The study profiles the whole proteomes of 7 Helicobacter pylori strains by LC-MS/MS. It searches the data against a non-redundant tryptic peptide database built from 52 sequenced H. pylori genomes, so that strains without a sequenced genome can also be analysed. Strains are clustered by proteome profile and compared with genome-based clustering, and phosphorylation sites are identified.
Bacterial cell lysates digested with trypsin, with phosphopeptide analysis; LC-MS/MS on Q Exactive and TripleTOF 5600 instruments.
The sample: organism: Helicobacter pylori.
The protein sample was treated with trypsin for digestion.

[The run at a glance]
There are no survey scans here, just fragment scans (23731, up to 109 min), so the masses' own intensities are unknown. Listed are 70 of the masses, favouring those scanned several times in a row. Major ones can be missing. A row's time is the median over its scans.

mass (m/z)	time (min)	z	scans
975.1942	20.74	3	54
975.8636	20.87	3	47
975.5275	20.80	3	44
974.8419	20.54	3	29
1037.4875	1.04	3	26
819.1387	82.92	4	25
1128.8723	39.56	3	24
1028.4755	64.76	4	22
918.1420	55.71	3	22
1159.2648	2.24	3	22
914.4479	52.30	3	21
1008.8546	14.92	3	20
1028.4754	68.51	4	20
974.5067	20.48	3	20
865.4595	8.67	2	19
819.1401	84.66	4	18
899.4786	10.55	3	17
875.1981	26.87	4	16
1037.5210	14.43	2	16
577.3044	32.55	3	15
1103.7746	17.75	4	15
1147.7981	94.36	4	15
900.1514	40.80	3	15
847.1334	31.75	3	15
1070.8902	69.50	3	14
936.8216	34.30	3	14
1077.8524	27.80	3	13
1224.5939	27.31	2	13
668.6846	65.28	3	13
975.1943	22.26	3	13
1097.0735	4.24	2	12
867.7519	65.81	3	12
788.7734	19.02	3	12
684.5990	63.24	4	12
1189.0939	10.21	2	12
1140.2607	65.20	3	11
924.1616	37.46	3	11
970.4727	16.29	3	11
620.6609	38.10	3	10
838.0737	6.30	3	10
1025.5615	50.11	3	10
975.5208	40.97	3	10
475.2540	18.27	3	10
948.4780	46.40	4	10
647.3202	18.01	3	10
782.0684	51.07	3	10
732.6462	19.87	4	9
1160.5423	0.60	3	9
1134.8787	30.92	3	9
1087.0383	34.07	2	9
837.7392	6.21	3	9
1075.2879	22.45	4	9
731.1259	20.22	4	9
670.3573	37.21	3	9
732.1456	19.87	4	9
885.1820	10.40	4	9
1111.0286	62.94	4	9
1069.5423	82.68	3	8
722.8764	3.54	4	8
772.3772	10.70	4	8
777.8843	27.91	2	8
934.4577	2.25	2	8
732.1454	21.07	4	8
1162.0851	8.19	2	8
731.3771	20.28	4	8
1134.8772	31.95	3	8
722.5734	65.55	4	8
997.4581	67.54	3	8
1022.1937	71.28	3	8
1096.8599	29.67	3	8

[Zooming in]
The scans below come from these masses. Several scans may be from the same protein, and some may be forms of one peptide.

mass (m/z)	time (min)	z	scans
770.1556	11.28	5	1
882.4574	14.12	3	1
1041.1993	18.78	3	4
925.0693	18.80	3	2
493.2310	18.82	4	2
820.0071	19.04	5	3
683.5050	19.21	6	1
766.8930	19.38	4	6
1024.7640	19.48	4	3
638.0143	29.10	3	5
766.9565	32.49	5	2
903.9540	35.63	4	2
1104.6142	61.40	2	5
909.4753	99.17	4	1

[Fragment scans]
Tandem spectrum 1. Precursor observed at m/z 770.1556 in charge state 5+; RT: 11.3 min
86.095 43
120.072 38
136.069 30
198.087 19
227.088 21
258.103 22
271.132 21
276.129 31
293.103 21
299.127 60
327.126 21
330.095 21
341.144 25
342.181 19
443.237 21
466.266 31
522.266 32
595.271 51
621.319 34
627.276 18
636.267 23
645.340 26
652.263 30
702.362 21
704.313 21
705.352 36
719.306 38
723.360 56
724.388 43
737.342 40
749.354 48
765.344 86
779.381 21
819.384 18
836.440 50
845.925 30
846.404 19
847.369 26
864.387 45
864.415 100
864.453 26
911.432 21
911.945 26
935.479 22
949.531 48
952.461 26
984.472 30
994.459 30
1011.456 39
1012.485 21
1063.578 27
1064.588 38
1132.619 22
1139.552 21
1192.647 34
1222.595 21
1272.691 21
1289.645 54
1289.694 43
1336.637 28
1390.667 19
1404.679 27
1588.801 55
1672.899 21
Sequence: IGVHDNEVFQTLYYEAMM[Oxidation]TGQNPENLIEQYRK (confidence 50%); else IGVHDNEVFQTLYYEAM[Oxidation]MTGQNPENLIEQYRK (confidence 40%)
Localization is not certain.
Source protein: Trigger factor (tig, P56420)
Peak assignments, assuming the first:
* 723.360 = y5
* 949.531 = y7
* 1063.578 = y8
* 1192.647 = y9
* 1289.694 = y10
* 645.340 = y10++
* 702.362 = y11++
* 1588.801 = y13
* 984.472 = y16++
* 522.266 = b5
* 765.344 = b7
* 864.415 = b8
* 1139.552 = b10
* 705.352 = y5-H2O
* 466.266 = y7-H2O++
* 836.440 = y14-H2O++
* 952.461 = y16-CH4SO++
* 1011.456 = y17-NH3++
* 846.404 = b8-H2O
* 994.459 = b9-NH3
* 1222.595 = b11-H2O
* 1336.637 = b12-NH3
* 341.144 = internal-NPE
* 86.095 = L/I immonium

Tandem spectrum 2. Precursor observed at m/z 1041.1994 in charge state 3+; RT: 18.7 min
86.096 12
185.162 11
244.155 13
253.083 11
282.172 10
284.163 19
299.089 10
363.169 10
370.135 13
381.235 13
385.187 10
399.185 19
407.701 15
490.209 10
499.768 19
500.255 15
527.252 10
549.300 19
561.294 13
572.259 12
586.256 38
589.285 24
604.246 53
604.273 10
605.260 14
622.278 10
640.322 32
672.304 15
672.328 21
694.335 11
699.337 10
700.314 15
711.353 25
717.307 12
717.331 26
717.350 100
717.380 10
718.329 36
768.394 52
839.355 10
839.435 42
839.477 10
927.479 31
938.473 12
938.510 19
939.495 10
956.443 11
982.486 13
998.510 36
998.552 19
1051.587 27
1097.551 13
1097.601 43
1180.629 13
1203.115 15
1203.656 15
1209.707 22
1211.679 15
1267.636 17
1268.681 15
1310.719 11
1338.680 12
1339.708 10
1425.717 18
Sequence: [Carbamidomethyl]-APYTDLPIAVLVNGGSASASEIVAGALQDHK (confidence 15%); else APYTD[Carbamidomethyl]LPIAVLVNGGSASASEIVAGALQDHK (confidence 10%)
Localization is not certain.
Source protein: PDZ domain-containing protein (F7218_02155, A0A7K1NZ75) (or a close relative), if the peptide is right
Peak assignments, assuming the first:
* 527.252 = y4
* 768.394 = y7
* 839.435 = y8
* 938.510 = y9
* 1051.587 = y10
* 1180.629 = y11
* 1267.636 = y12
* 1338.680 = y13
* 1425.717 = y14
* 1097.551 = y23++
* 605.260 = b5
* 718.329 = b6
* 1211.679 = b11
* 1310.719 = b12
* 694.335 = y6-NH3
* 700.314 = b6-H2O
* 86.096 = L/I immonium

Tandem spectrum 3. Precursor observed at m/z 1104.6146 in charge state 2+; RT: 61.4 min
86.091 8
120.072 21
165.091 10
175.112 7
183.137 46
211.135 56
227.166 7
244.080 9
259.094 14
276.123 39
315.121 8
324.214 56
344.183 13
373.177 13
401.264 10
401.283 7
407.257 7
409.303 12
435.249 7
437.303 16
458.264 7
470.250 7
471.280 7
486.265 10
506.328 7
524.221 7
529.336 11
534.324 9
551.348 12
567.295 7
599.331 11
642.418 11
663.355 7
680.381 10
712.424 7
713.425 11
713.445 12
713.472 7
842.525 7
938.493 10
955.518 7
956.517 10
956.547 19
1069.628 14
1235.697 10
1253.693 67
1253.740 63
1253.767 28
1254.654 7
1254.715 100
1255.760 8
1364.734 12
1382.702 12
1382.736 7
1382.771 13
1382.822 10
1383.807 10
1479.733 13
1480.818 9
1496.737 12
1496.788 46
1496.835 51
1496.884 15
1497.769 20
Sequence: FQPILLNEPSINEALQILR (confidence 99%)
Source protein: Chaperone protein ClpB (clpB, P71404)
Peak assignments:
* 401.283 = y3
* 529.336 = y4
* 642.418 = y5
* 713.472 = y6
* 842.525 = y7
* 956.547 = y8
* 1069.628 = y9
* 1253.740 = y11
* 1382.771 = y12
* 1496.788 = y13
* 373.177 = b3
* 486.265 = b4
* 712.424 = b6
* 955.518 = b8
* 1235.697 = y11-H2O
* 1364.734 = y12-H2O
* 938.493 = b8-NH3
* 551.348 = internal-PILLN

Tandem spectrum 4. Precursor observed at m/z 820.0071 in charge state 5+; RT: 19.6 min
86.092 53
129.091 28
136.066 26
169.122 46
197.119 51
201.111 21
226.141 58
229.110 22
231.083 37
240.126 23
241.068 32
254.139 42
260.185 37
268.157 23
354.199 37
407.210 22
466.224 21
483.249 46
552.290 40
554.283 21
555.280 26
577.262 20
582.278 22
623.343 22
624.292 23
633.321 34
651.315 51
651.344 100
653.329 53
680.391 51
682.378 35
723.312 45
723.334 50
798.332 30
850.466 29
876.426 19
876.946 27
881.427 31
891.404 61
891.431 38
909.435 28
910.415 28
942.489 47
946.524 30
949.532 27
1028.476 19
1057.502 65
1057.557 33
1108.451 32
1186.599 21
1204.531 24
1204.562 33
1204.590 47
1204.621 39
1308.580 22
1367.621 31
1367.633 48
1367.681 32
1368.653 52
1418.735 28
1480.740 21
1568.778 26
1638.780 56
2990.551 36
Sequence: EEPKQEPAPVVEEKPAVESGTIIASIYFDFDKYEIK (confidence 80%)
Source protein: Outer membrane protein Omp18 (HK440_06255, A0A2T6R3Y4), if the peptide is right
Peak assignments:
* 680.391 = y5
* 942.489 = y7
* 1057.502 = y8
* 1204.590 = y9
* 1367.633 = y10
* 1480.740 = y11
* 1638.780 = y13
* 909.435 = b8
* 1204.621 = b11
* 466.224 = b4-H2O
* 723.334 = b6-H2O
* 891.431 = b8-H2O
* 1186.599 = b11-H2O
* 1568.778 = b29-H2O++
* 881.427 = a8
* 554.283 = internal-PVVEE
* 651.344 = internal-PKQEPA
* 682.378 = internal-PVVEEK

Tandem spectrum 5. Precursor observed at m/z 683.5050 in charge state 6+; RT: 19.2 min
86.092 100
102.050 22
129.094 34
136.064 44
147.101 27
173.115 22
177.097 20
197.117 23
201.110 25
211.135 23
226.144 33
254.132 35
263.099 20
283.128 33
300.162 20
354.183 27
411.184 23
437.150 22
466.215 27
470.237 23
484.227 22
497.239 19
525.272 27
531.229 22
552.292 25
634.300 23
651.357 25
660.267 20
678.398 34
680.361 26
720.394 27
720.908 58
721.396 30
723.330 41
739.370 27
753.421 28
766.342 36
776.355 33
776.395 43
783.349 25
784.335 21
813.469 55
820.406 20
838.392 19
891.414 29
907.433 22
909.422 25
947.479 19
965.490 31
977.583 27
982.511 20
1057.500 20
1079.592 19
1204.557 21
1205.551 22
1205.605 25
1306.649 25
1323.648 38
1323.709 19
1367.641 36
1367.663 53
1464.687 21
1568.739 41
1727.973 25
Sequence: EEPKQEPAPVVEEKPAVESGTIIASIYFDFDKYEIK (confidence 35%); else EEPKQEPAPVVEEKPAIESGTIIASVYFDFDKYEIK (confidence 25%)
The fragments do not clearly separate these candidates.
Source protein: Outer membrane protein Omp18 (HK440_06255, A0A2T6R3Y4), if the peptide is right
Peak assignments, assuming the first:
* 552.292 = y4
* 1057.500 = y8
* 1204.557 = y9
* 1367.641 = y10
* 484.227 = b4
* 838.392 = b7
* 909.422 = b8
* 723.330 = b6-H2O
* 411.184 = b7-NH3++
* 891.414 = b8-H2O
* 1205.551 = y9 isotope

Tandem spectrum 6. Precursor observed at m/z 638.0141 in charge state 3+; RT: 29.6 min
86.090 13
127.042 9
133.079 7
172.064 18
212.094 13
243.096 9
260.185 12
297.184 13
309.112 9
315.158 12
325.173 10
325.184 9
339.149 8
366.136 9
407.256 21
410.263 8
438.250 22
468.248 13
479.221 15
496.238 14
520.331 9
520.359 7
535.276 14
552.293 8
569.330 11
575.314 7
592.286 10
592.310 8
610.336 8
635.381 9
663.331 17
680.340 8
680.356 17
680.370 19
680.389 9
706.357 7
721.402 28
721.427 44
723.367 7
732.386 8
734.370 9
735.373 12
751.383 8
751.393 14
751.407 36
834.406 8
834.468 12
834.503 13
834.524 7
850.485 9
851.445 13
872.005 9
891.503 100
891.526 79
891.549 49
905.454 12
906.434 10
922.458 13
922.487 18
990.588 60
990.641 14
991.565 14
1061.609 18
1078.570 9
Sequence: GNPGGLLNQAVGLSNLFIK (confidence 90%)
Source protein: PDZ domain-containing protein (F7218_02155, A0A7K1NZ75)
Peak assignments:
* 520.359 = y4
* 721.427 = y6
* 834.503 = y7
* 891.526 = y8
* 990.588 = y9
* 723.367 = b8
* 851.445 = b9
* 922.487 = b10
* 1078.570 = b12
* 366.136 = b5-NH3
* 479.221 = b6-NH3
* 592.310 = b7-NH3
* 706.357 = b8-NH3
* 834.406 = b9-NH3
* 905.454 = b10-NH3

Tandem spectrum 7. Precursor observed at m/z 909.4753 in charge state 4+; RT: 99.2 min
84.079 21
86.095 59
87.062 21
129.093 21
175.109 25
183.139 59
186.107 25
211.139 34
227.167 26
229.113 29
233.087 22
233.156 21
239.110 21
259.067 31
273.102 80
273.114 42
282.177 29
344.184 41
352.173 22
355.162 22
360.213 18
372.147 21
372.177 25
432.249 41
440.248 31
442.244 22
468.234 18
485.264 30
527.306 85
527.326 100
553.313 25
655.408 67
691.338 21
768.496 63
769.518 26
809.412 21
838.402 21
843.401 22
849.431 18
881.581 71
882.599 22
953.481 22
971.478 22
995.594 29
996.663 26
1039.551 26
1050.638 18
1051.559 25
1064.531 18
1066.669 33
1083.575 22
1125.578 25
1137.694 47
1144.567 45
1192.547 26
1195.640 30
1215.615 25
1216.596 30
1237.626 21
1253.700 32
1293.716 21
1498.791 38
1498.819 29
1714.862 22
Sequence: SANVILFIDEIHTIVGAGASEGGMDAANILKPALAR (confidence 60%)
Source protein: Chaperone protein ClpB (clpB, P71404), if the peptide is right
Peak assignments:
* 527.326 = y5
* 655.408 = y6
* 768.496 = y7
* 881.581 = y8
* 1066.669 = y10
* 1137.694 = y11
* 273.114 = b3
* 372.177 = b4
* 485.264 = b5
* 355.162 = b4-NH3
* 468.234 = b5-NH3
* 282.177 = internal-PAL
* 372.147 = internal-DAAN
* 84.079 = K-NH3 immonium
* 86.095 = L/I immonium

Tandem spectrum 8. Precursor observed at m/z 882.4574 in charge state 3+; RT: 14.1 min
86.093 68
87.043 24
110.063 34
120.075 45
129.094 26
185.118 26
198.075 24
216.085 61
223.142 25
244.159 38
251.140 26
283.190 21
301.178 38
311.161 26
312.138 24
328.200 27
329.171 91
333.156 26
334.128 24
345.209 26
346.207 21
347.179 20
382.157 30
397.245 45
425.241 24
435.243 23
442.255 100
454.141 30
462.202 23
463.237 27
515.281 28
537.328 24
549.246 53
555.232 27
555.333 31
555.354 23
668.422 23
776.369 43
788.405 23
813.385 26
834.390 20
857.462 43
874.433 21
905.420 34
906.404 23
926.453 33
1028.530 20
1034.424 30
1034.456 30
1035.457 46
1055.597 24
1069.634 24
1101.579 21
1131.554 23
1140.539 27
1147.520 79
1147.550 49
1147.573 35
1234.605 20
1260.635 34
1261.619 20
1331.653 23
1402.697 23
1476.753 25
Sequence: NTILILTSNVASGVLLEENLSEADK selected as M+2 (confidence 90%)
Peak assignments:
* 549.246 = y5
* 776.369 = y7
* 905.420 = y8
* 1034.456 = y9
* 1147.550 = y10
* 1260.635 = y11
* 1101.579 = y21++
* 555.354 = b5
* 668.422 = b6
* 1069.634 = b10
* 425.241 = b4-NH3
* 1035.457 = y9 isotope

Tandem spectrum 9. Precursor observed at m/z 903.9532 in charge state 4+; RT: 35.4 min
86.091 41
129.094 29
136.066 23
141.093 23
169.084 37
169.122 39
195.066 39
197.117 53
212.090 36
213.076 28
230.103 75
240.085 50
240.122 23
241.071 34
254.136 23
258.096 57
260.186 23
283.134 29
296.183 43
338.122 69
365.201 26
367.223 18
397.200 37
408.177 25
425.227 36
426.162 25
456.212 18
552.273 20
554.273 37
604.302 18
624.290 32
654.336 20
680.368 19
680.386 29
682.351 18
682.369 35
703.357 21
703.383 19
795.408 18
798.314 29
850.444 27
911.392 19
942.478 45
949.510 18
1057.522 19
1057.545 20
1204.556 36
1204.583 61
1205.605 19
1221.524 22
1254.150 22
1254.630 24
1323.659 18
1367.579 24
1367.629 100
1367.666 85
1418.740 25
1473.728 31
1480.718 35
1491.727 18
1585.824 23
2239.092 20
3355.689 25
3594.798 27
Sequence: QEPAPVVEEKPAVESGTIIASIYFDFDKYEIK (confidence 85%)
Source protein: Outer membrane protein Omp18 (HK440_06255, A0A2T6R3Y4)
Peak assignments:
* 680.386 = y5
* 795.408 = y6
* 942.478 = y7
* 1057.522 = y8
* 1204.583 = y9
* 1367.666 = y10
* 1480.718 = y11
* 2239.092 = y19
* 3355.689 = y30
* 850.444 = b8
* 554.273 = b10++
* 1585.824 = y28-NH3++
* 408.177 = b4-H2O
* 604.302 = b6-H2O
* 703.383 = b7-H2O

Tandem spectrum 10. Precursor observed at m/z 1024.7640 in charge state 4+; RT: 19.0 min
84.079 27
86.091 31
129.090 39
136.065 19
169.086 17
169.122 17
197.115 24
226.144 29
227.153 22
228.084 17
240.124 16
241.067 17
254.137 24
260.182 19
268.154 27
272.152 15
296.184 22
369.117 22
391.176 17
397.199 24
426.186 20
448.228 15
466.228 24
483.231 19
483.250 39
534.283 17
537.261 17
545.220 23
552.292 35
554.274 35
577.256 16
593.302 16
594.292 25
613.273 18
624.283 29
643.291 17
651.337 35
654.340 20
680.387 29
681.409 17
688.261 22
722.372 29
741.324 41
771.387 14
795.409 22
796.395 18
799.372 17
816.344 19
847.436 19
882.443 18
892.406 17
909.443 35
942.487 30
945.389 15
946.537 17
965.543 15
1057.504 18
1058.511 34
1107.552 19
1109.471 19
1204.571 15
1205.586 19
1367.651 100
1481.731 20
Sequence: EEPKQEPAPVVEEKPAVESGTIIASIYFDFDKYEIK (confidence 25%); else EEPKQEPAPVVEEKPAIESGTIIASVYFDFDKYEIK (confidence 15%); else QEPKQEPAPVVEEKPAVESGTIIASIYFDFDKYEIK selected as M+1 (confidence 10%)
Source protein: Outer membrane protein Omp18 (HK440_06255, A0A2T6R3Y4), if the peptide is right
Peak assignments, assuming the first:
* 552.292 = y4
* 680.387 = y5
* 795.409 = y6
* 942.487 = y7
* 1057.504 = y8
* 1204.571 = y9
* 1367.651 = y10
* 741.324 = b6
* 909.443 = b8
* 534.283 = y4-H2O
* 466.228 = b4-H2O
* 594.292 = b5-H2O
* 892.406 = b8-NH3
* 1107.552 = b21-H2O++
* 397.199 = internal-PAVE
* 483.250 = internal-EPKQ
* 554.274 = internal-PVVEE
* 651.337 = internal-PKQEPA
* 84.079 = K-NH3 immonium

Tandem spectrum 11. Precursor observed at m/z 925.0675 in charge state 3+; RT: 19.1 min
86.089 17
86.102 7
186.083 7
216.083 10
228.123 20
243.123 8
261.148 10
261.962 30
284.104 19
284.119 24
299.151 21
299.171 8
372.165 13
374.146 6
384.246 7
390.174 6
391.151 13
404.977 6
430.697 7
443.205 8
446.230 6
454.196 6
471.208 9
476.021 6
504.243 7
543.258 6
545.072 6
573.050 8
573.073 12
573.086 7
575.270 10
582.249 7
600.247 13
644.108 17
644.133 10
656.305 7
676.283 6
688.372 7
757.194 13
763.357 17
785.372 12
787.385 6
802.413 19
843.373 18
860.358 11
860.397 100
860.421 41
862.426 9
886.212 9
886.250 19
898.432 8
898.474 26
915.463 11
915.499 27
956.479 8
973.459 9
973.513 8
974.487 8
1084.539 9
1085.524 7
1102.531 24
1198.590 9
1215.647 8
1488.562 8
Sequence: none found

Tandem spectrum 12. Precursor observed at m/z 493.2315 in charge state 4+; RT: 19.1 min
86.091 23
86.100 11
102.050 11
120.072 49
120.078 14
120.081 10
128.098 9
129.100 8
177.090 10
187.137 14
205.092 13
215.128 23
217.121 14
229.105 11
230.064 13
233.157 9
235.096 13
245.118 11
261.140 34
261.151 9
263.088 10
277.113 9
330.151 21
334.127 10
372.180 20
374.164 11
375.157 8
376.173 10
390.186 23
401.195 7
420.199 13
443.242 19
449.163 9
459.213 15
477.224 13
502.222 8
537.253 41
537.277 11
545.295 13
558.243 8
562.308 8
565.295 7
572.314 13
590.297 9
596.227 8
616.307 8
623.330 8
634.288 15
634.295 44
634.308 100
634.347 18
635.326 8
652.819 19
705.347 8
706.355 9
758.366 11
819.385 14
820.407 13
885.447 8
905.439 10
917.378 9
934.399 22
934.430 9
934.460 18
Sequence: LTIDFEGFIDNAPFEGGK (confidence 90%)
Source protein: Trigger factor (tig, P56420)
Peak assignments:
* 261.151 = y3
* 390.186 = y4
* 537.253 = y5
* 634.308 = y6
* 705.347 = y7
* 819.385 = y8
* 934.399 = y9
* 443.242 = b4
* 129.100 = y1-H2O
* 372.180 = y4-H2O
* 616.307 = y6-H2O
* 401.195 = y8-H2O++
* 917.378 = y9-NH3
* 758.366 = b7-H2O
* 905.439 = b8-H2O
* 374.164 = internal-PFE
* 477.224 = internal-TIDF
* 120.081 = F immonium

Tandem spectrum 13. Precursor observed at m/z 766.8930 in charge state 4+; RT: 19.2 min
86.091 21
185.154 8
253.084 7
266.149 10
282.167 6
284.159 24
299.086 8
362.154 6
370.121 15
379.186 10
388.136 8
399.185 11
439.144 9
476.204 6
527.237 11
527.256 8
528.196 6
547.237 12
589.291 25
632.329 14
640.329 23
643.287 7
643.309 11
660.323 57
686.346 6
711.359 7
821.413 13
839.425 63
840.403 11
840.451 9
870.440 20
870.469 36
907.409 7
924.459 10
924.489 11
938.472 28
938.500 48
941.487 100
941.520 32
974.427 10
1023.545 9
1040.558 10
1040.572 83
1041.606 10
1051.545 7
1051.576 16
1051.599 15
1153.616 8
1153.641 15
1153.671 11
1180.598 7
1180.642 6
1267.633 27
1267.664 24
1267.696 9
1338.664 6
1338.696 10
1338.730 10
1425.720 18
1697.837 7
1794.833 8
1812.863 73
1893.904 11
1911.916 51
Sequence: APYTNLPIAVLVNGGSASASEIVAGALQDHK selected as M+1 (confidence 90%)
Source protein: PDZ domain-containing protein (F7218_02155, A0A7K1NZ75)
Peak assignments:
* 527.256 = y4
* 640.329 = y5
* 839.425 = y8
* 938.500 = y9
* 1051.599 = y10
* 1180.642 = y11
* 1267.664 = y12
* 1338.696 = y13
* 1425.720 = y14
* 1697.837 = y18
* 660.323 = b6
* 870.469 = b8
* 941.520 = b9
* 1040.572 = b10
* 1153.671 = b11
* 821.413 = y8-H2O
* 1794.833 = y19-NH3
* 1893.904 = y20-NH3
* 643.309 = b6-NH3
* 924.489 = b9-NH3
* 1023.545 = b10-NH3
* 686.346 = internal-PYTNLP

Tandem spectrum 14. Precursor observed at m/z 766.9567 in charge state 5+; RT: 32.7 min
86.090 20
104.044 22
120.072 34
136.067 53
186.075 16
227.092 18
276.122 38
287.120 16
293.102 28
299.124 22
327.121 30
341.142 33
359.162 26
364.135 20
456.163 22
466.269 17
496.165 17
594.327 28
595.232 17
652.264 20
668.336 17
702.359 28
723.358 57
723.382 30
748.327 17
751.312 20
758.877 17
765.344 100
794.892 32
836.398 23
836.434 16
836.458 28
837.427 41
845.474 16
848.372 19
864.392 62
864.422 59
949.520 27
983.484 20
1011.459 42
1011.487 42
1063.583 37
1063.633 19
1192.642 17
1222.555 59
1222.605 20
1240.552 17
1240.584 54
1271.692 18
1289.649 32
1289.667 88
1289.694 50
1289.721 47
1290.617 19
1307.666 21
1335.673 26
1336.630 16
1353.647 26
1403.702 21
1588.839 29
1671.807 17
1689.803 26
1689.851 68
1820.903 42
Sequence: IGVHDNEVFQTLYYEAMMTGQNPENLIEQYRK (confidence 99%)
Source protein: Trigger factor (tig, P56420)
Peak assignments:
* 466.269 = y3
* 594.327 = y4
* 723.382 = y5
* 836.458 = y6
* 1063.583 = y8
* 1192.642 = y9
* 1289.694 = y10
* 1403.702 = y11
* 702.359 = y11++
* 1588.839 = y13
* 794.892 = y13++
* 1689.851 = y14
* 1820.903 = y15
* 765.344 = b7
* 864.422 = b8
* 1011.487 = b9
* 1240.584 = b11
* 758.877 = b13++
* 1271.692 = y10-H2O
* 836.434 = y14-H2O++
* 748.327 = b7-NH3
* 1222.605 = b11-H2O
* 1335.673 = b12-H2O
* 1336.630 = b12-NH3
* 668.336 = b12-H2O++
* 341.142 = internal-NPE
* 364.135 = internal-MMT

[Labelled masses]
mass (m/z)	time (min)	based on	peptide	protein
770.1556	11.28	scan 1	IGVHDNEVFQTLYYEAMM[Oxidation]TGQNPENLIEQYRK (site uncertain)	tig
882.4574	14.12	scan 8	NTILILTSNVASGVLLEENLSEADK selected as M+2	-
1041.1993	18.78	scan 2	[Carbamidomethyl]-APYTDLPIAVLVNGGSASASEIVAGALQDHK (only a guess)	PDZ domain-containing protein (A0A7K1NZ75) (or a close relative), if the peptide is right
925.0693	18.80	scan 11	unknown	-
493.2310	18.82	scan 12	LTIDFEGFIDNAPFEGGK	tig
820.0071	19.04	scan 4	EEPKQEPAPVVEEKPAVESGTIIASIYFDFDKYEIK (uncertain)	Outer membrane protein Omp18 (A0A2T6R3Y4), if the peptide is right
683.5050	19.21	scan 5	EEPKQEPAPVVEEKPAVESGTIIASIYFDFDKYEIK (only a guess)	Outer membrane protein Omp18 (A0A2T6R3Y4), if the peptide is right
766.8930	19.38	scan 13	APYTNLPIAVLVNGGSASASEIVAGALQDHK selected as M+1	PDZ domain-containing protein (A0A7K1NZ75)
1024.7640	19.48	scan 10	EEPKQEPAPVVEEKPAVESGTIIASIYFDFDKYEIK (only a guess)	Outer membrane protein Omp18 (A0A2T6R3Y4), if the peptide is right
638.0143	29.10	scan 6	GNPGGLLNQAVGLSNLFIK	PDZ domain-containing protein (A0A7K1NZ75)
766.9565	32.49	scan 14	IGVHDNEVFQTLYYEAMMTGQNPENLIEQYRK	tig
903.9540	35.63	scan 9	QEPAPVVEEKPAVESGTIIASIYFDFDKYEIK	Outer membrane protein Omp18 (A0A2T6R3Y4)
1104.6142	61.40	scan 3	FQPILLNEPSINEALQILR	clpB
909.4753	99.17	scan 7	SANVILFIDEIHTIVGAGASEGGMDAANILKPALAR (uncertain)	clpB, if the peptide is right

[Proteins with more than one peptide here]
- Scans 1, 12 and 14: 2 peptides of Trigger factor (tig, P56420). These scans cover residues 168-185 and 374-405 of its 451 residues.
- Scans 6 and 13: 2 peptides of PDZ domain-containing protein (F7218_02155, A0A7K1NZ75). These scans cover residues 246-264 and 288-318 of its 459 residues. Scan 2 may belong here too.